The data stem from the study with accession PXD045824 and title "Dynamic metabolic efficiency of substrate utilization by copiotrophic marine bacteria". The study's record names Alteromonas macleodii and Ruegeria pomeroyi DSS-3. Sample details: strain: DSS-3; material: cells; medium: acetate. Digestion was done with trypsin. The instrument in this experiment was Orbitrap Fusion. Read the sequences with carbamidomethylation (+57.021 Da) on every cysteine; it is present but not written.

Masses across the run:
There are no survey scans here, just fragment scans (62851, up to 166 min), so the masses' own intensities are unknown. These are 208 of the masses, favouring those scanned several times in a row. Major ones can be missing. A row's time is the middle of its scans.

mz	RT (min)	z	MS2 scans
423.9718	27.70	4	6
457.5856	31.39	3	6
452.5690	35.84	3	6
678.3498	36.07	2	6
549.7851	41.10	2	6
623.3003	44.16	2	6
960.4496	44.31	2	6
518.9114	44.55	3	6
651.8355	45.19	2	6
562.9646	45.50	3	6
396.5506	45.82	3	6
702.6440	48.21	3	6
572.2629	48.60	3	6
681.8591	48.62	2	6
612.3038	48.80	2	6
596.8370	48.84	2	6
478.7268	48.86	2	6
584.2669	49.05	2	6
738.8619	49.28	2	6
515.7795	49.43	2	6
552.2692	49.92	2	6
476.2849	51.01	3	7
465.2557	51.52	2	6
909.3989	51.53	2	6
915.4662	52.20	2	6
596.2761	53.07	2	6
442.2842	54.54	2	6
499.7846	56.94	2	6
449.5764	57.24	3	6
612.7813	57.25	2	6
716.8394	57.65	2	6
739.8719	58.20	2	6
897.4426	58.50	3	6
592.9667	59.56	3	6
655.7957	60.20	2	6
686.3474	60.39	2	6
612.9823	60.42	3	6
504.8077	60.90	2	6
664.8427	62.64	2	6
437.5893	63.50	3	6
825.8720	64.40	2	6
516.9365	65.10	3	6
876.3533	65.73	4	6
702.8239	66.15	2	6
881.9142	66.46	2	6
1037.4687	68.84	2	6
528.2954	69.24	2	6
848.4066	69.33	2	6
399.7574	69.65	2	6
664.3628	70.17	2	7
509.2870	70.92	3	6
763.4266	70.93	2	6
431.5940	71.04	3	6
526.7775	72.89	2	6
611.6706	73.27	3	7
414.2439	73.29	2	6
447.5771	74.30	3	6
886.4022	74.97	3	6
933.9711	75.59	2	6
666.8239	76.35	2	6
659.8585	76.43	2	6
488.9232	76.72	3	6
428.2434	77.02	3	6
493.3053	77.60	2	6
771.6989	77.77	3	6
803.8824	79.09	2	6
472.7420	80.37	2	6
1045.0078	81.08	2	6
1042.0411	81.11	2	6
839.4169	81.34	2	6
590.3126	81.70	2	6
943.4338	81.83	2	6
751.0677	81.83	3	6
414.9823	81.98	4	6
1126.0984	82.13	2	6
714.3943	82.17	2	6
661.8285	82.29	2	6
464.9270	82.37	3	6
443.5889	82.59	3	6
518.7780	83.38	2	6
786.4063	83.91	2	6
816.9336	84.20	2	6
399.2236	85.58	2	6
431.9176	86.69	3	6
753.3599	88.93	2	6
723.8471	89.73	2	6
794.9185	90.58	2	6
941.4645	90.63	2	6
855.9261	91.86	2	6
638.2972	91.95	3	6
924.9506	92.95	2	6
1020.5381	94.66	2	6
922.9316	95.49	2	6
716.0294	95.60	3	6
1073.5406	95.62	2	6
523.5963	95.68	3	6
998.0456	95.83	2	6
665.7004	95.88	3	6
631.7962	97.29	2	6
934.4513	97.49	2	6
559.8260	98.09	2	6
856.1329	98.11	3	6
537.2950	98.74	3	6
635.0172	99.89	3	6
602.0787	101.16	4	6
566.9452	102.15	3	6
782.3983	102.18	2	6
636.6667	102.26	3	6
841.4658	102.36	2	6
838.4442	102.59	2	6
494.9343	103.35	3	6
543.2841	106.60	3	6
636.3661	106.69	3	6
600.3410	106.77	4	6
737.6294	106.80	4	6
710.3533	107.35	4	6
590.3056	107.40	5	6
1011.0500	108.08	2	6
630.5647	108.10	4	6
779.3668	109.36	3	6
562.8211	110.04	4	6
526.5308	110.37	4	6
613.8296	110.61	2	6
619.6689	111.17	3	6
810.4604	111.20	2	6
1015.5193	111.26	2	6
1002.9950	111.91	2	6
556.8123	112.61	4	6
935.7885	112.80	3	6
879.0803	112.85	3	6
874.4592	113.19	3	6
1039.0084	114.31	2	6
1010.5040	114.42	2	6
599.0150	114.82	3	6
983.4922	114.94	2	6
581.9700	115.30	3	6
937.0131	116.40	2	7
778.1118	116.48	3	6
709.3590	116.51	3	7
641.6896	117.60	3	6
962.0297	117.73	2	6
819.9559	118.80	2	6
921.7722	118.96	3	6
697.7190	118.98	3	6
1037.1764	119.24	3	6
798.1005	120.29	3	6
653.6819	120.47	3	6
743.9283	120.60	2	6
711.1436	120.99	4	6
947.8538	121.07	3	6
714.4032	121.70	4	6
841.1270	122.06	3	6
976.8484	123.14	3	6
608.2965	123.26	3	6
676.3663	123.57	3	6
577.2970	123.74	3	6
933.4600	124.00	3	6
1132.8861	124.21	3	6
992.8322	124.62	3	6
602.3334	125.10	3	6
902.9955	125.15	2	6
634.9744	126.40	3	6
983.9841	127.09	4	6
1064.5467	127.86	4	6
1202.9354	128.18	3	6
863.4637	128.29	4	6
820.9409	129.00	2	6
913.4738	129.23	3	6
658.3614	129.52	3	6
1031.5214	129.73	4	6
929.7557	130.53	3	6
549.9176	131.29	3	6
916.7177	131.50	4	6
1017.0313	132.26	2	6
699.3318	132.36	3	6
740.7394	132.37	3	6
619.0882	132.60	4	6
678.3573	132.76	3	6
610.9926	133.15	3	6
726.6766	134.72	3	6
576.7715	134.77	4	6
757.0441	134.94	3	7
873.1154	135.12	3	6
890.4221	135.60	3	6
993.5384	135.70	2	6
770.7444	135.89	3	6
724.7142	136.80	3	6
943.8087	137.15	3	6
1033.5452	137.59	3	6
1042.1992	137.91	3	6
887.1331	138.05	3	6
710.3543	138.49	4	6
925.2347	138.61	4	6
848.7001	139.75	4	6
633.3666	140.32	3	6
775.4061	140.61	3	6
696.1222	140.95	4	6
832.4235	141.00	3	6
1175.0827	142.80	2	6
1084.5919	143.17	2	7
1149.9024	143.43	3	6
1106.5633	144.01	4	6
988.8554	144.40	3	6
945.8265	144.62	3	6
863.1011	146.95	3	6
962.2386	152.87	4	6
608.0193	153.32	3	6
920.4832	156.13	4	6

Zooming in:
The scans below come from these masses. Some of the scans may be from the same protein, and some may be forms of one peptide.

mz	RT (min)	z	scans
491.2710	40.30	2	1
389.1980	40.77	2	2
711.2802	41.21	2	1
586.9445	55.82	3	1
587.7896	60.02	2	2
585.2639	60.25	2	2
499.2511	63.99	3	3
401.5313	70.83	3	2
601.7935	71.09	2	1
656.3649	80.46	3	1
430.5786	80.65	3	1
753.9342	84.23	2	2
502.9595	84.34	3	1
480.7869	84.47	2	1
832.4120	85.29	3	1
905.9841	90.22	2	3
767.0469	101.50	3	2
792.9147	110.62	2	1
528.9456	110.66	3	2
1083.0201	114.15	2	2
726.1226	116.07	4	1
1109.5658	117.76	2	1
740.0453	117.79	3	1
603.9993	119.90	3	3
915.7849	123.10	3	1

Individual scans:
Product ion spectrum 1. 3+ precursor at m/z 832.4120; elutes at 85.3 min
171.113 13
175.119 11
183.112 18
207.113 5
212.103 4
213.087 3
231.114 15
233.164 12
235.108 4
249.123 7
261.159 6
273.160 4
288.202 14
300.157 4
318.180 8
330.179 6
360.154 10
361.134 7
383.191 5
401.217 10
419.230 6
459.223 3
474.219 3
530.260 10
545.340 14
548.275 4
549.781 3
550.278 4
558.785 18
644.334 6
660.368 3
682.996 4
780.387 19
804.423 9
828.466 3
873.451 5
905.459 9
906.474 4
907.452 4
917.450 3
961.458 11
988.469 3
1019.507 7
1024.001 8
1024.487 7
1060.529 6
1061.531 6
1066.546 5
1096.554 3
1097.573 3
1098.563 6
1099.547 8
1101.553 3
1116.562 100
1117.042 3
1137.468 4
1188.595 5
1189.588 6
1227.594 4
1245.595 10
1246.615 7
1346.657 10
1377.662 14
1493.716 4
Interpreted peaks:
* 175.119 = y1
* 644.334 = y6
* 1096.554 = y10
* 917.450 = y16^2
* 261.159 = b2
* 401.217 = y4-NH3
* 530.260 = y5-NH3
* 233.164 = a2
Suggested sequence: FLADPDHTDRLDHMLAPETAAR picked at isotope +3, 70%
Source protein: Gamma-glutamyltranspeptidase, putative (SPO3411, Q5LN01), if the peptide is right

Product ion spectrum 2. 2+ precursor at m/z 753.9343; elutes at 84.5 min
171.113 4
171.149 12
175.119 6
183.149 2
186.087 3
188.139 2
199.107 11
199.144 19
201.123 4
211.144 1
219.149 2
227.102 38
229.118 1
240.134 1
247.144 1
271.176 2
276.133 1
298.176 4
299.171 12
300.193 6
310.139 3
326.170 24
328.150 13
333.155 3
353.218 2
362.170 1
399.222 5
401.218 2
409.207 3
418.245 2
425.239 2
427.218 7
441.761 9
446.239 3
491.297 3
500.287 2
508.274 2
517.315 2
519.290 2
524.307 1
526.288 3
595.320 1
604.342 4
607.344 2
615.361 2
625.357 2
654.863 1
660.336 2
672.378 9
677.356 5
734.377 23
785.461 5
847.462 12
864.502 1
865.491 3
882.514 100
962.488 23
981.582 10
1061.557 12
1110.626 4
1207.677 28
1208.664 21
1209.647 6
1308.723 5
Interpreted peaks:
* 175.119 = y1
* 615.361 = y6
* 672.378 = y7
* 785.461 = y8
* 882.514 = y9
* 441.761 = y9^2
* 981.582 = y10
* 491.297 = y10^2
* 1110.626 = y11
* 1207.677 = y12
* 604.342 = y12^2
* 1308.723 = y13
* 654.863 = y13^2
* 199.144 = b2
* 300.193 = b3
* 526.288 = b5
* 625.357 = b6
* 271.176 = y2-NH3
* 865.491 = y9-NH3
* 508.274 = b5-H2O
* 607.344 = b6-H2O
* 171.149 = a2
* 171.113 = internal-LG
* 183.149 = internal-PL-CO
* 186.087 = internal-GGA
* 199.107 = internal-TP
* 201.123 = internal-VT
* 211.144 = internal-PL
* 227.102 = internal-PE
* 229.118 = internal-EV
* 298.176 = internal-VTP
* 299.171 = internal-LGGA
* 310.139 = internal-TPE-H2O
* 326.170 = internal-PEV
* 328.150 = internal-TPE
* 427.218 = internal-VTPE
Suggested sequence: VVTPEVPLGGAQAIR, 99%
Source protein: Gamma-glutamyltranspeptidase, putative (SPO3411, Q5LN01)

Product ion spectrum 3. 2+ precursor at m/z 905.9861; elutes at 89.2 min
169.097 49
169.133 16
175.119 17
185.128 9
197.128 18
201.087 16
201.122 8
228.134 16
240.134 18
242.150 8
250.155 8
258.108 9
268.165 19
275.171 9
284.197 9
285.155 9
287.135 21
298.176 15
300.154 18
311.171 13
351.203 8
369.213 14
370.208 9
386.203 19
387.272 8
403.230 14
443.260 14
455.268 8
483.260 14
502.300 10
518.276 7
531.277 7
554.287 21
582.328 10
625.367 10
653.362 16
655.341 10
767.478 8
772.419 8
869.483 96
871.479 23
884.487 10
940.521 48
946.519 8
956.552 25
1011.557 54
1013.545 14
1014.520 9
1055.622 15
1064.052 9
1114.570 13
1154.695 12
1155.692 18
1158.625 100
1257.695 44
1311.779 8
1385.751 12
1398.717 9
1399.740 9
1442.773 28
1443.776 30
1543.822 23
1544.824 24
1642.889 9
Interpreted peaks:
* 175.119 = y1
* 387.272 = y3
* 869.483 = y8
* 940.521 = y9
* 1011.557 = y10
* 1158.625 = y11
* 1257.695 = y12
* 1385.751 = y13
* 1442.773 = y14
* 1543.822 = y15
* 1642.889 = y16
* 169.097 = b2
* 268.165 = b3
* 369.213 = b4
* 554.287 = b6
* 653.362 = b7
* 250.155 = b3-H2O
* 351.203 = b4-H2O
* 625.367 = a7
* 169.133 = internal-PV-CO
* 197.128 = internal-PV
* 201.087 = internal-AE
* 201.122 = internal-VT
* 228.134 = internal-QV
* 240.134 = internal-AAP
* 285.155 = internal-GQV
* 287.135 = internal-TGQ
* 298.176 = internal-PVT
* 300.154 = internal-AEV
* 386.203 = internal-VTGQ
* 582.328 = internal-PVTGQV
* 1443.776 = y14 isotope
* 1544.824 = y15 isotope
Suggested sequence: APVTGQVFAAPGQAEVLR, 90%
Source protein: Gamma-glutamyltranspeptidase, putative (SPO3411, Q5LN01)

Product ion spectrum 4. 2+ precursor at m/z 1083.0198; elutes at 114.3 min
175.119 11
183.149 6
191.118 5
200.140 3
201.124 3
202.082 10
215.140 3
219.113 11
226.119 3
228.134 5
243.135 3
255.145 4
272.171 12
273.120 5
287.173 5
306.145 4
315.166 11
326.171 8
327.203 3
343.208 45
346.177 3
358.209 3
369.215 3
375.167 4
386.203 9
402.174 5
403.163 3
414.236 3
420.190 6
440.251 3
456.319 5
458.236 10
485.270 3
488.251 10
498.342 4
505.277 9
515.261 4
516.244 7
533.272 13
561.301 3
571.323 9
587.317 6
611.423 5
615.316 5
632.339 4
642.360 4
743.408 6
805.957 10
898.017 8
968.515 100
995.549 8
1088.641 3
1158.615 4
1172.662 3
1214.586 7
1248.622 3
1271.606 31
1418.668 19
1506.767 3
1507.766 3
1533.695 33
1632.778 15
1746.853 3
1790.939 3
Interpreted peaks:
* 175.119 = y1
* 272.171 = y2
* 343.208 = y3
* 458.236 = y4
* 571.323 = y5
* 642.360 = y6
* 743.408 = y7
* 968.515 = y9
* 1214.586 = y11
* 1271.606 = y12
* 1418.668 = y13
* 1533.695 = y14
* 1632.778 = y15
* 219.113 = b2
* 306.145 = b3
* 420.190 = b4
* 533.272 = b5
* 632.339 = b6
* 255.145 = y2-NH3
* 402.174 = b4-H2O
* 403.163 = b4-NH3
* 515.261 = b5-H2O
* 516.244 = b5-NH3
* 615.316 = b6-NH3
* 191.118 = a2
* 505.277 = a5
* 200.140 = internal-NL-CO
* 202.082 = internal-SN
* 226.119 = internal-PQ
* 228.134 = internal-NL
* 273.120 = internal-ASN
* 315.166 = internal-SNL
* 327.203 = internal-NLV
* 386.203 = internal-ASNL
* 414.236 = internal-SNLV
Suggested sequence: FASNLVDFGMDPQTAIDAPR, 99%
Source protein: Gamma-glutamyltranspeptidase, putative (SPO3411, Q5LN01)

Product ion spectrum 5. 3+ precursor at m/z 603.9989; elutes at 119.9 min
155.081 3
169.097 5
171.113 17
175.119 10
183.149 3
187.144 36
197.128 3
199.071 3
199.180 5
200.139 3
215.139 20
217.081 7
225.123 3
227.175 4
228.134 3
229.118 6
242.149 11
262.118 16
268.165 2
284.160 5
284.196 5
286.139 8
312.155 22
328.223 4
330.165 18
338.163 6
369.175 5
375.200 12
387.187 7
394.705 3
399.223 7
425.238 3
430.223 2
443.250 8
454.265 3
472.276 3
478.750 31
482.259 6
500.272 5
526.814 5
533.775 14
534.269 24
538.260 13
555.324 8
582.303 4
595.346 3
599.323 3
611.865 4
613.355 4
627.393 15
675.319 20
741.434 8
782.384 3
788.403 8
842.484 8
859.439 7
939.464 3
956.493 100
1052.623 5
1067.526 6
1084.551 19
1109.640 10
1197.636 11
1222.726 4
Interpreted peaks:
* 175.119 = y1
* 375.200 = y3
* 538.260 = y4
* 675.319 = y5
* 338.163 = y5^2
* 788.403 = y6
* 394.705 = y6^2
* 859.439 = y7
* 430.223 = y7^2
* 956.493 = y8
* 478.750 = y8^2
* 1084.551 = y9
* 1197.636 = y10
* 599.323 = y10^2
* 171.113 = b2
* 284.196 = b3
* 399.223 = b4
* 500.272 = b5
* 613.355 = b6
* 939.464 = y8-NH3
* 1067.526 = y9-NH3
* 533.775 = y9-H2O^2
* 534.269 = y9-NH3^2
* 482.259 = b5-H2O
* 595.346 = b6-H2O
* 472.276 = a5
* 169.097 = internal-PA
* 199.071 = internal-DT-H2O
* 199.180 = internal-LL-CO
* 217.081 = internal-DT
* 227.175 = internal-LL
* 229.118 = internal-LD
* 242.149 = internal-LQ
* 286.139 = internal-GLD
* 312.155 = internal-LDT-H2O
* 328.223 = internal-TLL
* 330.165 = internal-LDT
* 387.187 = internal-GLDT
* 443.250 = internal-LDTL
* 582.303 = internal-PAIHY
Suggested sequence: LGLDTLLQPAIHYAER, 99%
Source protein: Gamma-glutamyltranspeptidase, putative (SPO3411, Q5LN01)
Probably mixed in: TIFNILGPLTNPAGVKR (3+), giving b2 215.139, y6 627.393, y7 741.434, y8 842.484, y10 1052.623, y11 1109.640, y12 1222.726

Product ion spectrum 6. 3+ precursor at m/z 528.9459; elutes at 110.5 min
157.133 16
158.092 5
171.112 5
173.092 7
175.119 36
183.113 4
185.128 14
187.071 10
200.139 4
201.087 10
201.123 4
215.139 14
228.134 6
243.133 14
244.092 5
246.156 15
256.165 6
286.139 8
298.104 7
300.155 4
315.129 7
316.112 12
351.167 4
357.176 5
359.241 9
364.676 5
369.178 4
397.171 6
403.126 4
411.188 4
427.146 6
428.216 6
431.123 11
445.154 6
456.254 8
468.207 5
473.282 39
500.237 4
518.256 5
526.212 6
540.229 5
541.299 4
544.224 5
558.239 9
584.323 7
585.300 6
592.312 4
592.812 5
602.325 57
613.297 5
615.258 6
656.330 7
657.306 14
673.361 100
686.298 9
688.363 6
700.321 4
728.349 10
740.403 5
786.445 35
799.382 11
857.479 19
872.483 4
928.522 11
Interpreted peaks:
* 175.119 = y1
* 246.156 = y2
* 359.241 = y3
* 473.282 = y4
* 602.325 = y5
* 673.361 = y6
* 786.445 = y7
* 857.479 = y8
* 928.522 = y9
* 243.133 = b2
* 558.239 = b5
* 657.306 = b6
* 728.349 = b7
* 799.382 = b8
* 158.092 = y1-NH3
* 456.254 = y4-NH3
* 585.300 = y5-NH3
* 656.330 = y6-NH3
* 411.188 = b4-H2O
* 540.229 = b5-H2O
* 215.139 = a2
* 157.133 = internal-AL-CO
* 171.112 = internal-VA
* 173.092 = internal-AE-CO
* 185.128 = internal-AL
* 187.071 = internal-EG
* 200.139 = internal-NL-CO
* 201.087 = internal-AE
* 228.134 = internal-NL
* 244.092 = internal-EN
* 256.165 = internal-AAL
* 286.139 = internal-GEV
* 298.104 = internal-EEG-H2O
* 300.155 = internal-EVA
* 315.129 = internal-AEN
* 316.112 = internal-EEG
* 357.176 = internal-ENL
* 428.216 = internal-LAEN
* 445.154 = internal-EEGE
Suggested sequence: IEEGEVAALAENLAR, 99%
Source protein: Uncharacterized protein (SPO1805, Q5LSG3)

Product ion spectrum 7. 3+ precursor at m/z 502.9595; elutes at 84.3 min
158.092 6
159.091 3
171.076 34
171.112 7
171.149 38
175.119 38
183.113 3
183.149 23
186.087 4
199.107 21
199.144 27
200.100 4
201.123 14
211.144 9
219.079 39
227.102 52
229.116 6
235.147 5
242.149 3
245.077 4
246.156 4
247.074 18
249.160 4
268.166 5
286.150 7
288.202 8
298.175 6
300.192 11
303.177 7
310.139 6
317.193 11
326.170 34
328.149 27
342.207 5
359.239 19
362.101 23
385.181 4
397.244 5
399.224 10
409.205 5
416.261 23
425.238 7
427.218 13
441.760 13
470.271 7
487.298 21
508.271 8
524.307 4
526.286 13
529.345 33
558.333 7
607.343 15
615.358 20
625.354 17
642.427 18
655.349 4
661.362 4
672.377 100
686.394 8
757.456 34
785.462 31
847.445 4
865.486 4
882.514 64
The same neutral mass as scan 2, at another charge and at about the same time. The peaks in common include scan 2's b5, b6, y1, y6, y7, y8, y9 and y9^2.
Interpreted peaks:
* 175.119 = y1
* 288.202 = y2
* 359.239 = y3
* 487.298 = y4
* 558.333 = y5
* 615.358 = y6
* 672.377 = y7
* 785.462 = y8
* 882.514 = y9
* 441.760 = y9^2
* 199.144 = b2
* 300.192 = b3
* 397.244 = b4
* 526.286 = b5
* 625.354 = b6
* 158.092 = y1-NH3
* 470.271 = y4-NH3
* 655.349 = y7-NH3
* 865.486 = y9-NH3
* 508.271 = b5-H2O
* 607.343 = b6-H2O
* 171.149 = a2
* 171.112 = internal-LG
* 183.113 = internal-VT-H2O
* 183.149 = internal-PL-CO
* 186.087 = internal-GGA
* 199.107 = internal-TP
* 200.100 = internal-AQ
* 201.123 = internal-VT
* 211.144 = internal-PL
* 227.102 = internal-PE
* 229.116 = internal-EV
* 268.166 = internal-PLG
* 298.175 = internal-VTP
* 310.139 = internal-TPE-H2O
* 326.170 = internal-PEV
* 328.149 = internal-TPE
* 427.218 = internal-VTPE
Suggested sequence: VVTPEVPLGGAQAIR, 99%
Source protein: Gamma-glutamyltranspeptidase, putative (SPO3411, Q5LN01)

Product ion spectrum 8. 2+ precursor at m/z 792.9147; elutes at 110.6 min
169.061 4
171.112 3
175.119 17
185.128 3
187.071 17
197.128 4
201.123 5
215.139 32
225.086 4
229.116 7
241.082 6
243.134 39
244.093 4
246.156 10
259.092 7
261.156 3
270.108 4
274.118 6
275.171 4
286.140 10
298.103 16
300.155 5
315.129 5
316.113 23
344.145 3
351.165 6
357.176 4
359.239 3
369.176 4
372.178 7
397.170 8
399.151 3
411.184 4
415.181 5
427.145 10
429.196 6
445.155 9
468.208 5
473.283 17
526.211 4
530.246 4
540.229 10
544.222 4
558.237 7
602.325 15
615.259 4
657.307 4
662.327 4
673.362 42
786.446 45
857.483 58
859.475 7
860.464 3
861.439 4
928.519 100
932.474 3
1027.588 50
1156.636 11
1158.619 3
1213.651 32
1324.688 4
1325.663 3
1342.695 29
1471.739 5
The same neutral mass as scan 6, at another charge and at about the same time. Shared peaks include scan 6's y2, y3, y4, y5, y6, y7, y8 and y9.
Interpreted peaks:
* 175.119 = y1
* 246.156 = y2
* 359.239 = y3
* 473.283 = y4
* 602.325 = y5
* 673.362 = y6
* 786.446 = y7
* 857.483 = y8
* 928.519 = y9
* 1027.588 = y10
* 1156.636 = y11
* 1213.651 = y12
* 1342.695 = y13
* 1471.739 = y14
* 243.134 = b2
* 372.178 = b3
* 429.196 = b4
* 558.237 = b5
* 657.307 = b6
* 1324.688 = y13-H2O
* 1325.663 = y13-NH3
* 411.184 = b4-H2O
* 540.229 = b5-H2O
* 215.139 = a2
* 530.246 = a5
* 169.061 = internal-EG-H2O
* 171.112 = internal-VA
* 185.128 = internal-AL
* 187.071 = internal-EG
* 201.123 = internal-EV-CO
* 229.116 = internal-EV
* 241.082 = internal-EE-H2O
* 244.093 = internal-EN
* 259.092 = internal-EE
* 286.140 = internal-GEV
* 298.103 = internal-EEG-H2O
* 300.155 = internal-EVA
* 315.129 = internal-AEN
* 316.113 = internal-EEG
* 357.176 = internal-ENL
* 415.181 = internal-EGEV
* 445.155 = internal-EEGE
Suggested sequence: IEEGEVAALAENLAR, 99%
Source protein: Uncharacterized protein (SPO1805, Q5LSG3)

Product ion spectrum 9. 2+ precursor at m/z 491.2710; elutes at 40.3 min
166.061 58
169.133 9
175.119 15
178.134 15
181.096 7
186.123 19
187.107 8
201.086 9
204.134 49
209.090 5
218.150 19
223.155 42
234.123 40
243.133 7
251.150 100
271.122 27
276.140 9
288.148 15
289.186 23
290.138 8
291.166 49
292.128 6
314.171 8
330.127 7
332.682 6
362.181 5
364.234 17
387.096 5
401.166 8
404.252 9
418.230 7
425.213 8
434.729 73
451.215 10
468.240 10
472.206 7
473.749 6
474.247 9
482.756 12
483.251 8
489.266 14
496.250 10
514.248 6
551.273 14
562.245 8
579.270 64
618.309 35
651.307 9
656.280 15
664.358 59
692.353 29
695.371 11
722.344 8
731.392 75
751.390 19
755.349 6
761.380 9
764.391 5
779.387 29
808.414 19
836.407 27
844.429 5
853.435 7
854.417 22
Interpreted peaks:
* 218.150 = y2
* 289.186 = y3
* 418.230 = y4
* 489.266 = y5
* 618.309 = y6
* 731.392 = y7
* 434.729 = y8^2
* 251.150 = b2
* 364.234 = b3
* 764.391 = b7
* 223.155 = a2
* 482.756 = precursor-NH3^2
* 314.171 = internal-IEA
* 330.127 = internal-EAE
* 401.166 = internal-EAEA
Suggested sequence: IHIEAEAAK, 99%
Source protein: Gamma-glutamyltranspeptidase, putative (SPO3411, Q5LN01)
Probably mixed in: MRYQISGK (2+), giving y2 204.134, b2 288.148, y3 291.166, y4 404.252, b3 451.215, b4 579.270, b5 692.353, y6 695.371, b6 779.387, b7 836.407

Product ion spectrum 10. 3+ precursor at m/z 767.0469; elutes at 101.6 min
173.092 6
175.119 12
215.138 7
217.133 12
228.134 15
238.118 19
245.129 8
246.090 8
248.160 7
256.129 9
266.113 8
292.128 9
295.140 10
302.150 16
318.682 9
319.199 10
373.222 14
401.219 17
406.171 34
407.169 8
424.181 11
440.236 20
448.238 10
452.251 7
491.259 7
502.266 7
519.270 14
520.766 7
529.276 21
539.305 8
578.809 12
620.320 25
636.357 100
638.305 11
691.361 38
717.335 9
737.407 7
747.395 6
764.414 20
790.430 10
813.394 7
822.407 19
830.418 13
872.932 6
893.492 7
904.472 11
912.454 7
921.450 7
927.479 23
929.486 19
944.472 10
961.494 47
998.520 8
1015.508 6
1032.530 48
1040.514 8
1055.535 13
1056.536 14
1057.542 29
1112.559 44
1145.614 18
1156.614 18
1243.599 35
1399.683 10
Interpreted peaks:
* 175.119 = y1
* 440.236 = y4
* 539.305 = y5
* 636.357 = y6
* 318.682 = y6^2
* 764.414 = y7
* 927.479 = y8
* 998.520 = y9
* 1055.535 = y10
* 1112.559 = y11
* 1243.599 = y12
* 1399.683 = y14
* 822.407 = y16^2
* 872.932 = y17^2
* 1056.536 = b11
* 747.395 = y7-NH3
* 266.113 = b3-H2O
* 424.181 = b5-H2O
* 256.129 = a3
* 246.090 = internal-MGG
* 292.128 = internal-GAY
* 302.150 = internal-PFG
* 401.219 = internal-PFGV
Suggested sequence: EGPGTLTPFGVMGGAYQPVGHAR, 99%
Source protein: Gamma-glutamyltranspeptidase, putative (SPO3411, Q5LN01)

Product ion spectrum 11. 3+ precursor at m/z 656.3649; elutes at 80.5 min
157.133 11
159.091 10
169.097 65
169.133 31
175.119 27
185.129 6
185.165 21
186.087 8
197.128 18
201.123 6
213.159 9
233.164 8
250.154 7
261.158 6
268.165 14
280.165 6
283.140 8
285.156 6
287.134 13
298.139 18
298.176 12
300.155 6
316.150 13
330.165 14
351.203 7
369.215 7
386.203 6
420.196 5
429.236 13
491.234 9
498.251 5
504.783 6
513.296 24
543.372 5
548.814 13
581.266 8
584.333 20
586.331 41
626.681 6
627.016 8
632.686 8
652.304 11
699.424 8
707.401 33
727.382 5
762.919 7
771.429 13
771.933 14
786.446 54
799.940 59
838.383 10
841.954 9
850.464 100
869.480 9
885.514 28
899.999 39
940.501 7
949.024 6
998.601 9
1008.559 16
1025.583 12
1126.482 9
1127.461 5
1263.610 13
Against scan 3, the neutral mass is about 156.12 Da heavier. Shared peaks include that scan's b2, b3, b4 and y1. Moved by the same mass: scan 3's y8 to 1025.583 (y9 here).
Interpreted peaks:
* 175.119 = y1
* 543.372 = y4
* 1025.583 = y9
* 513.296 = y9^2
* 548.814 = y10^2
* 584.333 = y11^2
* 707.401 = y13^2
* 771.429 = y14^2
* 799.940 = y15^2
* 850.464 = y16^2
* 899.999 = y17^2
* 632.686 = y18^3
* 169.097 = b2
* 268.165 = b3
* 369.215 = b4
* 1008.559 = y9-NH3
* 504.783 = y9-NH3^2
* 762.919 = y14-NH3^2
* 841.954 = y16-NH3^2
* 250.154 = b3-H2O
* 351.203 = b4-H2O
* 169.133 = internal-PV-CO
* 185.165 = internal-VL-CO
* 186.087 = internal-GQ
* 197.128 = internal-PV
* 201.123 = internal-VT
* 213.159 = internal-VL
* 280.165 = internal-PVT-H2O
* 283.140 = internal-PGQ
* 285.156 = internal-GQV
* 287.134 = internal-TGQ
* 298.176 = internal-PVT
* 300.155 = internal-AEV
* 386.203 = internal-VTGQ
* 771.933 = y14^2 isotope
Suggested sequence: APVTGQVFAAPGQAEVLRR, 99%
Source protein: Gamma-glutamyltranspeptidase, putative (SPO3411, Q5LN01)

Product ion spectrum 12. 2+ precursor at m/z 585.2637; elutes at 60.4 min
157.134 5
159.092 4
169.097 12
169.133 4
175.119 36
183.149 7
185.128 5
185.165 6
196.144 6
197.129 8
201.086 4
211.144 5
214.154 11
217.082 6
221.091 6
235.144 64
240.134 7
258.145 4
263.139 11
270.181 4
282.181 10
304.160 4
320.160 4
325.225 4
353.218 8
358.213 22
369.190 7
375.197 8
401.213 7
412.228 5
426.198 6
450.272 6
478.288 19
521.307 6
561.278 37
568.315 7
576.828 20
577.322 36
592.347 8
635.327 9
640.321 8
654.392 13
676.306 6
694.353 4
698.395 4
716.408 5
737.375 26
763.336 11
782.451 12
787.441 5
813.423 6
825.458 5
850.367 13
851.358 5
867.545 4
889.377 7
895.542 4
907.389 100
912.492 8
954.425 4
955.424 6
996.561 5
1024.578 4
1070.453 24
Interpreted peaks:
* 175.119 = y1
* 304.160 = y2
* 375.197 = y3
* 561.278 = y4
* 676.306 = y5
* 763.336 = y6
* 850.367 = y7
* 907.389 = y8
* 1070.453 = y9
* 263.139 = b2
* 320.160 = b3
* 889.377 = y8-H2O
* 235.144 = a2
* 201.086 = internal-AE
* 221.091 = internal-YG
* 159.092 = W immonium
Suggested sequence: VYGSSDWAER, 99%
Source protein: CENP-V/GFA domain-containing protein (SPO3769, Q5LLZ5)

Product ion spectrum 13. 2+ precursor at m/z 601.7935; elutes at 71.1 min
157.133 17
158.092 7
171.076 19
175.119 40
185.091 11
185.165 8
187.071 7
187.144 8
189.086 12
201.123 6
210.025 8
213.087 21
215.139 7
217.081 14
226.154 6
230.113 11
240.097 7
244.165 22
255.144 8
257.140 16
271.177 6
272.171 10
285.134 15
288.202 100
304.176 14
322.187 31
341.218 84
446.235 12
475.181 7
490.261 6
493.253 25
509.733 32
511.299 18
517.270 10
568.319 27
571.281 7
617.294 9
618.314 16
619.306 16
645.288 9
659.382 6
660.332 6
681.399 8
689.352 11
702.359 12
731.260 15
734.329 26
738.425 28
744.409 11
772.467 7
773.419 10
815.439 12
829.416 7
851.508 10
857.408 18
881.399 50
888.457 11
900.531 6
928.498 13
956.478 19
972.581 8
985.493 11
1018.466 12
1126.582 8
Interpreted peaks:
* 175.119 = y1
* 288.202 = y2
* 490.261 = y4
* 619.306 = y5
* 734.329 = y6
* 881.399 = y7
* 1018.466 = y8
* 509.733 = y8^2
* 322.187 = b3
* 158.092 = y1-NH3
* 271.177 = y2-NH3
* 304.176 = b3-H2O
* 157.133 = a2
Suggested sequence: AIHFDESDLR, 99%
Source protein: Uncharacterized protein (SPO1805, Q5LSG3)

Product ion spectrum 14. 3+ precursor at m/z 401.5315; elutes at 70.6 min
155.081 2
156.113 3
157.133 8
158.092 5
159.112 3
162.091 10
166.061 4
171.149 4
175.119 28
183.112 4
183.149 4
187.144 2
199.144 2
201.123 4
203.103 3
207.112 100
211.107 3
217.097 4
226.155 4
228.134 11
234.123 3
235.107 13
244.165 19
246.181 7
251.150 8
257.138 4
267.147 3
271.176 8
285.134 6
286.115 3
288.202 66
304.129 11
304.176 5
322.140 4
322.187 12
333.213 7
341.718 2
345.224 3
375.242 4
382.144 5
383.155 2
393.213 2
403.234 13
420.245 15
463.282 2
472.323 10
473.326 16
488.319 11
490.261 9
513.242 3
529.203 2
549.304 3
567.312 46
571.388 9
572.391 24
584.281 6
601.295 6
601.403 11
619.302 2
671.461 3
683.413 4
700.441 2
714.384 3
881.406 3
Same neutral mass as scan 13, in a different charge state. Shared peaks include scan 13's b3, y1, y2, y4, y5 and y7.
Interpreted peaks:
* 175.119 = y1
* 288.202 = y2
* 490.261 = y4
* 619.302 = y5
* 881.406 = y7
* 322.187 = b3
* 584.281 = b5
* 158.092 = y1-NH3
* 271.176 = y2-NH3
* 601.295 = y5-H2O
* 304.176 = b3-H2O
* 157.133 = a2
* 513.242 = internal-IHFD
* 529.203 = internal-HFDE
Suggested sequence: AIHFDESDLR, 99%
Source protein: Uncharacterized protein (SPO1805, Q5LSG3)
Probably mixed in: SFFSSVK (2+), giving b2 235.107, y2 246.181, y3 333.213, y4 420.245, y5 567.312, y6 714.384

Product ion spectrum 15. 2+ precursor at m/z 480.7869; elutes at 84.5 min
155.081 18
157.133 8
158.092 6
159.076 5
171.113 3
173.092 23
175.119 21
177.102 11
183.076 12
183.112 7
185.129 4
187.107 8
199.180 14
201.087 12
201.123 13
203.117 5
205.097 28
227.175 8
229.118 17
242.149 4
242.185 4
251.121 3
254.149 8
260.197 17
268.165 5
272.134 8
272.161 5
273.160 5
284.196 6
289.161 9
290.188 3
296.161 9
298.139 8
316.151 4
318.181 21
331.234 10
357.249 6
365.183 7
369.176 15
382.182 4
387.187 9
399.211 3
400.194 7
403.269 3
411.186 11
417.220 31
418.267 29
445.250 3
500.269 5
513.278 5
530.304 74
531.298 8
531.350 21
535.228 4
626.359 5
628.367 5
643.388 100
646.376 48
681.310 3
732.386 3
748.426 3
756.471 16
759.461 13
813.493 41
Interpreted peaks:
* 175.119 = y1
* 289.161 = y2
* 417.220 = y3
* 530.304 = y4
* 643.388 = y5
* 756.471 = y6
* 813.493 = y7
* 205.097 = b2
* 318.181 = b3
* 158.092 = y1-NH3
* 272.134 = y2-NH3
* 399.211 = y3-H2O
* 400.194 = y3-NH3
* 513.278 = y4-NH3
* 626.359 = y5-NH3
* 177.102 = a2
* 290.188 = a3
* 171.113 = internal-GI
* 199.180 = internal-IL-CO
* 227.175 = internal-IL
* 242.149 = internal-LQ
* 284.196 = internal-GIL
Suggested sequence: FGILLQNR, 99%
Source protein: Gamma-glutamyltranspeptidase, putative (SPO3411, Q5LN01)
Probably mixed in: EALDLSALK (2+), giving b2 201.087, y2 260.197, y3 331.234, y4 418.267, y5 531.350, y6 646.376, y7 759.461

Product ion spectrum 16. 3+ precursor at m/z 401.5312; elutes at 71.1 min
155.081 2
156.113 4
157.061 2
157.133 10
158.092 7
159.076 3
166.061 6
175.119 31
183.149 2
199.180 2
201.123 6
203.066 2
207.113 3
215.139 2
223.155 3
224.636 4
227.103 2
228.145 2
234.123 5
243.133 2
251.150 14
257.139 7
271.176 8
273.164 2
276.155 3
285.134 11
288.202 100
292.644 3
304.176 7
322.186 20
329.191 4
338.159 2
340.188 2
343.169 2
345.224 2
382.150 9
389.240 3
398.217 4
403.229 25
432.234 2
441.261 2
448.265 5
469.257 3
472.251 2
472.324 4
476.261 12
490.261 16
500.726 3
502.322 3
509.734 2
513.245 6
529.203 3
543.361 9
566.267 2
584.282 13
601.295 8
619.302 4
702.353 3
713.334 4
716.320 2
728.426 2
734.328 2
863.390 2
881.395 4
Same neutral mass as scan 13, in a different charge state and at about the same time. Shared peaks include scan 13's b3, y1, y2, y4, y5, y6, y7 and y8^2.
Interpreted peaks:
* 175.119 = y1
* 288.202 = y2
* 403.229 = y3
* 490.261 = y4
* 619.302 = y5
* 734.328 = y6
* 881.395 = y7
* 509.734 = y8^2
* 566.267 = y9^2
* 322.186 = b3
* 469.257 = b4
* 584.282 = b5
* 292.644 = b5^2
* 713.334 = b6
* 158.092 = y1-NH3
* 271.176 = y2-NH3
* 472.251 = y4-H2O
* 601.295 = y5-H2O
* 716.320 = y6-H2O
* 863.390 = y7-H2O
* 500.726 = y8-H2O^2
* 304.176 = b3-H2O
* 157.133 = a2
* 441.261 = a4
* 203.066 = internal-SD
* 223.155 = internal-IH-CO
* 251.150 = internal-IH
* 257.139 = internal-HF-CO
* 285.134 = internal-HF
* 398.217 = internal-IHF
* 513.245 = internal-IHFD
* 529.203 = internal-HFDE
Suggested sequence: AIHFDESDLR, 99%
Source protein: Uncharacterized protein (SPO1805, Q5LSG3)

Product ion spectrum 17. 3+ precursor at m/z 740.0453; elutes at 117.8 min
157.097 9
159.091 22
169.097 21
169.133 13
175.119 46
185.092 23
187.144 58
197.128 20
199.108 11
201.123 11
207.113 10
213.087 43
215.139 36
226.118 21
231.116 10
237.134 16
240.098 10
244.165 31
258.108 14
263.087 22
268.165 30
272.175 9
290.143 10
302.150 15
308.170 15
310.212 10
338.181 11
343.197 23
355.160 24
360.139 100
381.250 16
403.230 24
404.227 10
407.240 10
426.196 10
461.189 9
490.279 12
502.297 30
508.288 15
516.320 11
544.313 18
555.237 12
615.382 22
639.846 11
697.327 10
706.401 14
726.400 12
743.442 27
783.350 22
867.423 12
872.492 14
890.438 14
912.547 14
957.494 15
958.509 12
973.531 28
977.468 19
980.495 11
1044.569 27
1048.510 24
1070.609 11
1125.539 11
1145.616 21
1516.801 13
Interpreted peaks:
* 263.087 = y2
* 360.139 = y3
* 461.189 = y4
* 867.423 = y8
* 980.495 = y9
* 215.139 = b2
* 343.197 = b3
* 1125.539 = b10
* 197.128 = b2-H2O
* 187.144 = a2
* 308.170 = internal-AVH
* 338.181 = internal-HVT
* 355.160 = internal-PQE
* 407.240 = internal-AVHV
* 426.196 = internal-PQEA
* 555.237 = internal-PQEAE
Suggested sequence: TIQPQEAELDLLAVHVTPDE, 90%
Source protein: Uncharacterized protein (SPO1805, Q5LSG3)
Probably mixed in: APVIYPTTNLTATEQLVLDR (3+), giving b2 169.097, y1 175.119, b3 268.165, y2 290.143, b4 381.250, y3 403.230, y4 502.297, b5 544.313, y5 615.382, y6 743.442, y8 973.531, y9 1044.569, y10 1145.616

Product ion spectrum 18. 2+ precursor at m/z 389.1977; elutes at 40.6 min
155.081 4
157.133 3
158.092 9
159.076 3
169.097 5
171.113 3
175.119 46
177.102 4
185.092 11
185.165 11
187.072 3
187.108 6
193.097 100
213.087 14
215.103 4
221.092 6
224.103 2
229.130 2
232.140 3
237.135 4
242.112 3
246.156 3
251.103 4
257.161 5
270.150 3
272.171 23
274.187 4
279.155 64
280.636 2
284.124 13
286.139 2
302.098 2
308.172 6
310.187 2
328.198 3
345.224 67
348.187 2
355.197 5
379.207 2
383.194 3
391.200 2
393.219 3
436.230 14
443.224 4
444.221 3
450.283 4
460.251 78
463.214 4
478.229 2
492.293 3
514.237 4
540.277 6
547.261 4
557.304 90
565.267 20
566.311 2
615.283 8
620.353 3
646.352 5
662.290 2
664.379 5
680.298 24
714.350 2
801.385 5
Interpreted peaks:
* 175.119 = y1
* 274.187 = y2
* 345.224 = y3
* 460.251 = y4
* 557.304 = y5
* 279.155 = y5^2
* 221.092 = b2
* 158.092 = y1-NH3
* 257.161 = y2-NH3
* 328.198 = y3-NH3
* 443.224 = y4-NH3
* 540.277 = y5-NH3
* 270.150 = y5-H2O^2
* 193.097 = a2
* 159.076 = internal-DA-CO
* 171.113 = internal-AV
* 185.092 = internal-PD-CO
* 187.072 = internal-DA
* 213.087 = internal-PD
* 284.124 = internal-PDA
* 286.139 = internal-DAV
* 383.194 = internal-PDAV
Suggested sequence: GYPDAVR, 99%
Source protein: Gamma-glutamyltranspeptidase, putative (SPO3411, Q5LN01)

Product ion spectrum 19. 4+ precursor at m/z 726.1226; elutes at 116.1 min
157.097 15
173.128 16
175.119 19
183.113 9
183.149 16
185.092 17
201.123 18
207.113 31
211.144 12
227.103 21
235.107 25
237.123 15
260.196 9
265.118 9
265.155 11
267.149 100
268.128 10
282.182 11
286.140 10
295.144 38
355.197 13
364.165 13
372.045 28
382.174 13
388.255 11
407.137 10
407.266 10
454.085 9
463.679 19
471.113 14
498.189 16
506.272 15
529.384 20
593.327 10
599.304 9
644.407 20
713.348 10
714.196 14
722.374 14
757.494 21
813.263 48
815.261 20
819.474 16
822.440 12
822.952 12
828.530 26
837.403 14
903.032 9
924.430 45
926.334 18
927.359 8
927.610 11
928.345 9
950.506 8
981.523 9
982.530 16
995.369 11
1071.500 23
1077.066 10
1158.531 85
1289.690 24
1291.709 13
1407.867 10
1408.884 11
Interpreted peaks:
* 175.119 = y1
* 529.384 = y4
* 644.407 = y5
* 757.494 = y6
* 828.530 = y7
* 1407.867 = y13
* 185.092 = b2
* 286.140 = b3
* 268.128 = b3-H2O
* 157.097 = a2
Suggested sequence: SPTYATEGMCATSHPLAAQVALDLLKR, 90%
Source protein: Gamma-glutamyltranspeptidase, putative (SPO3411, Q5LN01)

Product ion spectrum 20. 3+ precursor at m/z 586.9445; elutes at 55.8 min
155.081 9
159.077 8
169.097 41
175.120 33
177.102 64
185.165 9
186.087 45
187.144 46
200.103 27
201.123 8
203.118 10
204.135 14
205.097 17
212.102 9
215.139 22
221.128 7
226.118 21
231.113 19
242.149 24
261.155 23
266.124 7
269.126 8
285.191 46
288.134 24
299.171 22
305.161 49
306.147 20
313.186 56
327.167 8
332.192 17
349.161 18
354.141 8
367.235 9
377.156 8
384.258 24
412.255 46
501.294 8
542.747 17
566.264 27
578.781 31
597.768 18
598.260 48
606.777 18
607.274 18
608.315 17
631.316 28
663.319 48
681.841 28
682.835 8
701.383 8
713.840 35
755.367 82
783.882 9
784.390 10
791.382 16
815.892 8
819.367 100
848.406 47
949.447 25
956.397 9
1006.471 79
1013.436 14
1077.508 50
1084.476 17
Interpreted peaks:
* 204.135 = y2
* 261.155 = y3
* 332.192 = y4
* 819.367 = y8
* 1013.436 = y10
* 1084.476 = y11
* 542.747 = y11^2
* 606.777 = y12^2
* 663.319 = y13^2
* 713.840 = y14^2
* 815.892 = y16^2
* 186.087 = b3
* 755.367 = y8-CH4SO
* 949.447 = y10-CH4SO
* 597.768 = y12-H2O^2
* 598.260 = y12-NH3^2
* 631.316 = y13-CH4SO^2
* 681.841 = y14-CH4SO^2
* 783.882 = y16-CH4SO^2
* 266.124 = internal-AGH
* 288.134 = internal-GFT-H2O
* 306.147 = internal-GFT
* 313.186 = internal-LQA
* 349.161 = internal-HPN
* 607.274 = y12^2 isotope
* 784.390 = y16-CH4SO^2 isotope
Suggested sequence: GAGFTLQAGHPNEM(+15.99)AGGK, 99%
Source protein: Gamma-glutamyltranspeptidase, putative (SPO3411, Q5LN01)

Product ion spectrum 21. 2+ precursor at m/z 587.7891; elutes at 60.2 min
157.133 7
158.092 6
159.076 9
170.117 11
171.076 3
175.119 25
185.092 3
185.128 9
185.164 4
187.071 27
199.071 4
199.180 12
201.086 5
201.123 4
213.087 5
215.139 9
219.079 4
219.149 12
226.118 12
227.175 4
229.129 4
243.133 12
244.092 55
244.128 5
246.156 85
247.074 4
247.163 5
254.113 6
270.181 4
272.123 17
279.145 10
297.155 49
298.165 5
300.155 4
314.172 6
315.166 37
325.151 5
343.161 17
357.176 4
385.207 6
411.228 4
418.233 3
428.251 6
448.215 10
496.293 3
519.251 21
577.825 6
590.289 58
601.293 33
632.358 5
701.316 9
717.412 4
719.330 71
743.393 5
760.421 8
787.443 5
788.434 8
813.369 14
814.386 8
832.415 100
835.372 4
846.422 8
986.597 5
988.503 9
Interpreted peaks:
* 175.119 = y1
* 246.156 = y2
* 448.215 = y4
* 519.251 = y5
* 590.289 = y6
* 719.330 = y7
* 832.415 = y8
* 988.503 = y10
* 187.071 = b2
* 244.092 = b3
* 343.161 = b4
* 814.386 = b9
* 158.092 = y1-NH3
* 229.129 = y2-NH3
* 701.316 = y7-H2O
* 325.151 = b4-H2O
* 159.076 = a2
* 315.166 = a4
* 201.086 = internal-EA
* 215.139 = internal-LE-CO
* 243.133 = internal-LE
* 270.181 = internal-GVL
* 272.123 = internal-DGV
* 314.172 = internal-LEA
* 385.207 = internal-DGVL
Suggested sequence: ADGVLEAASDAR, 99%
Source protein: Gamma-glutamyltranspeptidase, putative (SPO3411, Q5LN01)

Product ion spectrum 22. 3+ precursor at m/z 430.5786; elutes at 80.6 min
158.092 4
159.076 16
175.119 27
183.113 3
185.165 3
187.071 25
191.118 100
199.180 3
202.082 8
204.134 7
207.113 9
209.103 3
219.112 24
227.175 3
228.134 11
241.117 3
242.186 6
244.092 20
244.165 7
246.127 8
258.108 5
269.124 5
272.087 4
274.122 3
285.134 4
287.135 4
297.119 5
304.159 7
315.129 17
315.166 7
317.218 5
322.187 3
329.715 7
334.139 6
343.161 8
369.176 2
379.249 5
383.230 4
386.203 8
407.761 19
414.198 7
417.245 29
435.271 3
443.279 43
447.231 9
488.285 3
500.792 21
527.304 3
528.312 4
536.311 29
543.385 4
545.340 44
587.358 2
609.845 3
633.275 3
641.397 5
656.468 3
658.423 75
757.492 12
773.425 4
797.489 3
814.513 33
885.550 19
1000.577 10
Interpreted peaks:
* 175.119 = y1
* 304.159 = y2
* 417.245 = y3
* 545.340 = y4
* 658.423 = y5
* 329.715 = y5^2
* 757.492 = y6
* 379.249 = y6^2
* 814.513 = y7
* 407.761 = y7^2
* 885.550 = y8
* 443.279 = y8^2
* 1000.577 = y9
* 500.792 = y9^2
* 536.311 = y10^2
* 609.845 = y11^2
* 219.112 = b2
* 158.092 = y1-NH3
* 287.135 = y2-NH3
* 528.312 = y4-NH3
* 641.397 = y5-NH3
* 797.489 = y7-NH3
* 527.304 = y10-H2O^2
* 191.118 = a2
* 159.076 = internal-AD-CO
* 187.071 = internal-AD
* 228.134 = internal-AGV
* 242.186 = internal-LK
* 244.092 = internal-DAG
* 258.108 = internal-ADA
* 315.129 = internal-ADAG
* 334.139 = internal-FAD
* 343.161 = internal-DAGV
Suggested sequence: AFADAGVLKLER, 99%
Source protein: Gamma-glutamyltranspeptidase, putative (SPO3411, Q5LN01)
Probably mixed in: SNLILLGK (2+), giving b2 202.082, y2 204.134, b3 315.166, y3 317.218, y5 543.385, y6 656.468

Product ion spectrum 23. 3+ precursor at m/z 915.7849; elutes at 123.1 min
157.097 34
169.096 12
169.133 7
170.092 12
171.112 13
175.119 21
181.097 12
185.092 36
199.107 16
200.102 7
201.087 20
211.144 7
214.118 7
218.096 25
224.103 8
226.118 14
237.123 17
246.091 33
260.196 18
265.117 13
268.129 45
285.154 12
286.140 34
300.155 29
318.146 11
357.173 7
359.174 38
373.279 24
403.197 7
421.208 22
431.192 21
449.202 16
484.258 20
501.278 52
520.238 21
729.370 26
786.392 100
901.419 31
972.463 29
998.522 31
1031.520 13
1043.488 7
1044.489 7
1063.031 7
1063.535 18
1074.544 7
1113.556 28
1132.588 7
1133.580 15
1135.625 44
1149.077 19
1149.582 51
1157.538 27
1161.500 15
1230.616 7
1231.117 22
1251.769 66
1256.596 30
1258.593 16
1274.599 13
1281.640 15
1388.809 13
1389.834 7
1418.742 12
Interpreted peaks:
* 260.196 = y2
* 373.279 = y3
* 1251.769 = y12
* 1388.809 = y13
* 998.522 = y19^2
* 1063.031 = y20^2
* 1113.556 = y21^2
* 1149.077 = y22^2
* 1230.616 = y23^2
* 185.092 = b2
* 286.140 = b3
* 449.202 = b4
* 520.238 = b5
* 268.129 = b3-H2O
* 431.192 = b4-H2O
* 157.097 = a2
* 421.208 = a4
* 300.155 = internal-ALD
Suggested sequence: SPTYATEGMCATSHPLAAQVALDLLK, 90%
Source protein: Gamma-glutamyltranspeptidase, putative (SPO3411, Q5LN01)
Probably mixed in: NMITGAAQMDGAILVVNAADGPMPQTR (3+), giving y1 175.119, b2 246.091, b3 359.174, y4 501.278, y6 729.370, y7 786.392, y8 901.419, y10 1043.488, y11 1157.538, b12 1161.500, y12 1256.596

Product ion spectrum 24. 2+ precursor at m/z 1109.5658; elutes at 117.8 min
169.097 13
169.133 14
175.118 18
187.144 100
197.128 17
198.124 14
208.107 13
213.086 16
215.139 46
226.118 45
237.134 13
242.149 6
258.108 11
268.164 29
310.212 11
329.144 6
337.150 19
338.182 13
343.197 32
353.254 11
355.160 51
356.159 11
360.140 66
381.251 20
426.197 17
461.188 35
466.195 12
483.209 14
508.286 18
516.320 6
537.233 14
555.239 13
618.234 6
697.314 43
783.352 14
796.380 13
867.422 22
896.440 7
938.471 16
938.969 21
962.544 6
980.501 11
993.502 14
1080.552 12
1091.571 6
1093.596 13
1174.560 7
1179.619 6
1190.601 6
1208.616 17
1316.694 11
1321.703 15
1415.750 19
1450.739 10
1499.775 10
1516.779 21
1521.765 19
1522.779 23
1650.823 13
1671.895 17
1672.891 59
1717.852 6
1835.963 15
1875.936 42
The same neutral mass as scan 17, in a different charge state and at about the same time. Shared peaks include scan 17's b2, b3, y3, y4, y8 and y9.
Interpreted peaks:
* 360.140 = y3
* 461.188 = y4
* 697.314 = y6
* 796.380 = y7
* 867.422 = y8
* 980.501 = y9
* 1093.596 = y10
* 1208.616 = y11
* 1321.703 = y12
* 1450.739 = y13
* 1521.765 = y14
* 1650.823 = y15
* 1875.936 = y17
* 938.471 = y17^2
* 215.139 = b2
* 343.197 = b3
* 1190.601 = y11-H2O
* 197.128 = b2-H2O
* 187.144 = a2
* 198.124 = internal-QP-CO
* 213.086 = internal-PD
* 226.118 = internal-QP
* 237.134 = internal-VH
* 242.149 = internal-IQ
* 258.108 = internal-QE
* 329.144 = internal-QEA
* 337.150 = internal-PQE-H2O
* 338.182 = internal-HVT
* 355.160 = internal-PQE
* 426.197 = internal-PQEA
* 555.239 = internal-PQEAE
* 938.969 = y17^2 isotope
* 1522.779 = y14 isotope
Suggested sequence: TIQPQEAELDLLAVHVTPDE, 99%
Source protein: Uncharacterized protein (SPO1805, Q5LSG3)

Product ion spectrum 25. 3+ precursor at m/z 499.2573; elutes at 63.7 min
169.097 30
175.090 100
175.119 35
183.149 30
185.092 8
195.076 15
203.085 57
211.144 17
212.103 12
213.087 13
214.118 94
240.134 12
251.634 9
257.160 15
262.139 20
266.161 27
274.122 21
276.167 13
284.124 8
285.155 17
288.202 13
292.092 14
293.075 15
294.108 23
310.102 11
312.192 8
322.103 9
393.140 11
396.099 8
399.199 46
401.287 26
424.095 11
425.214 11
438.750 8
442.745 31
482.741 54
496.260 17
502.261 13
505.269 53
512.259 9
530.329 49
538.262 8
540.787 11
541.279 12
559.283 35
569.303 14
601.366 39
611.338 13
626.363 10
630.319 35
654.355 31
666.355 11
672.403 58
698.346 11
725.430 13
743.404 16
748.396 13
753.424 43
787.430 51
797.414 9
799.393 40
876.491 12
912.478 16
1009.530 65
Interpreted peaks:
* 262.139 = y2
* 399.199 = y3
* 569.303 = y5
* 285.155 = y5^2
* 698.346 = y6
* 799.393 = y7
* 912.478 = y8
* 1009.530 = y9
* 505.269 = y9^2
* 540.787 = y10^2
* 203.085 = b2
* 274.122 = b3
* 496.260 = y9-H2O^2
* 175.090 = a2
* 214.118 = internal-AAA
* 240.134 = internal-AAP
* 312.192 = internal-PLT
* 611.338 = internal-PLTEAV
Suggested sequence: AMAAAAPLTEAVHKD, 99%
Source protein: Gamma-glutamyltranspeptidase, putative (SPO3411, Q5LN01)

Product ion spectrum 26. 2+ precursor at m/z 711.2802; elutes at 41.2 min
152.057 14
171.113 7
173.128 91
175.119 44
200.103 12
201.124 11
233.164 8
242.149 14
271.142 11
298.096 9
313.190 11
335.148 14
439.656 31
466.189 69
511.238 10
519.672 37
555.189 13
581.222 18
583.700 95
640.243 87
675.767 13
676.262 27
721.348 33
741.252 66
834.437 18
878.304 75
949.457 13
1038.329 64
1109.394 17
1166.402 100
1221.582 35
Interpreted peaks:
* 175.119 = y1
* 335.148 = y2
* 466.189 = y3
* 581.222 = y4
* 741.252 = y5
* 878.304 = y6
* 439.656 = y6^2
* 1038.329 = y7
* 519.672 = y7^2
* 1109.394 = y8
* 555.189 = y8^2
* 1166.402 = y9
* 583.700 = y9^2
* 640.243 = y10^2
* 675.767 = y11^2
* 313.190 = b4
* 171.113 = internal-LG
* 242.149 = internal-ALG
* 298.096 = internal-CH
Suggested sequence: AALGACHCDMCR, 99%
Source protein: CENP-V/GFA domain-containing protein (SPO3769, Q5LLZ5)

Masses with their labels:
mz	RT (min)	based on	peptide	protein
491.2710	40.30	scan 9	IHIEAEAAK	Gamma-glutamyltranspeptidase, putative (Q5LN01)
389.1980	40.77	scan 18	GYPDAVR	Gamma-glutamyltranspeptidase, putative (Q5LN01)
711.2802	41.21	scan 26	AALGACHCDMCR	CENP-V/GFA domain-containing protein (Q5LLZ5)
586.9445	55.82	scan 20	GAGFTLQAGHPNEM(+15.99)AGGK	Gamma-glutamyltranspeptidase, putative (Q5LN01)
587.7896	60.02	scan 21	ADGVLEAASDAR	Gamma-glutamyltranspeptidase, putative (Q5LN01)
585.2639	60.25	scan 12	VYGSSDWAER	CENP-V/GFA domain-containing protein (Q5LLZ5)
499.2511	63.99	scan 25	AMAAAAPLTEAVHKD	Gamma-glutamyltranspeptidase, putative (Q5LN01)
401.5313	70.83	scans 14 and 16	AIHFDESDLR	Uncharacterized protein (Q5LSG3)
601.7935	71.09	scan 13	AIHFDESDLR	Uncharacterized protein (Q5LSG3)
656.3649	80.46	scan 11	APVTGQVFAAPGQAEVLRR	Gamma-glutamyltranspeptidase, putative (Q5LN01)
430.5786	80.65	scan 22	AFADAGVLKLER	Gamma-glutamyltranspeptidase, putative (Q5LN01)
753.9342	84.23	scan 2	VVTPEVPLGGAQAIR	Gamma-glutamyltranspeptidase, putative (Q5LN01)
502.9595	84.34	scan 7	VVTPEVPLGGAQAIR	Gamma-glutamyltranspeptidase, putative (Q5LN01)
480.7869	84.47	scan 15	FGILLQNR	Gamma-glutamyltranspeptidase, putative (Q5LN01)
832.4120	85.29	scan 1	FLADPDHTDRLDHMLAPETAAR picked at isotope +3 (uncertain)	Gamma-glutamyltranspeptidase, putative (Q5LN01), if the peptide is right
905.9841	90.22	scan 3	APVTGQVFAAPGQAEVLR	Gamma-glutamyltranspeptidase, putative (Q5LN01)
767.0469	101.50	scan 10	EGPGTLTPFGVMGGAYQPVGHAR	Gamma-glutamyltranspeptidase, putative (Q5LN01)
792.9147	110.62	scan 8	IEEGEVAALAENLAR	Uncharacterized protein (Q5LSG3)
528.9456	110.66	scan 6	IEEGEVAALAENLAR	Uncharacterized protein (Q5LSG3)
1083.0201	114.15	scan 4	FASNLVDFGMDPQTAIDAPR	Gamma-glutamyltranspeptidase, putative (Q5LN01)
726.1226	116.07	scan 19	SPTYATEGMCATSHPLAAQVALDLLKR	Gamma-glutamyltranspeptidase, putative (Q5LN01)
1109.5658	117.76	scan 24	TIQPQEAELDLLAVHVTPDE	Uncharacterized protein (Q5LSG3)
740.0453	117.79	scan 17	TIQPQEAELDLLAVHVTPDE	Uncharacterized protein (Q5LSG3)
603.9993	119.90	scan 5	LGLDTLLQPAIHYAER	Gamma-glutamyltranspeptidase, putative (Q5LN01)
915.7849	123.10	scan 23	SPTYATEGMCATSHPLAAQVALDLLK	Gamma-glutamyltranspeptidase, putative (Q5LN01)

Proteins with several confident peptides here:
- Scans 2, 3, 4, 5, 7, 9, 10, 11, 15, 18, 19, 20, 21, 22, 23 and 25: 15 peptides of Gamma-glutamyltranspeptidase, putative (SPO3411, Q5LN01). These scans cover residues 10-36, 130-145, 178-196, 285-293, 333-347, 380-405, 418-479, 489-503 and 506-517 of its 525 residues. Scan 1 may belong here too.
- Scans 6, 8, 13, 14, 16, 17 and 24: 3 peptides of Uncharacterized protein (SPO1805, Q5LSG3). These scans cover residues 6-15, 71-85 and 140-159 of its 159 residues.
- Scans 12 and 26: 2 peptides of CENP-V/GFA domain-containing protein (SPO3769, Q5LLZ5). These scans cover residues 22-33 and 57-66 of its 145 residues.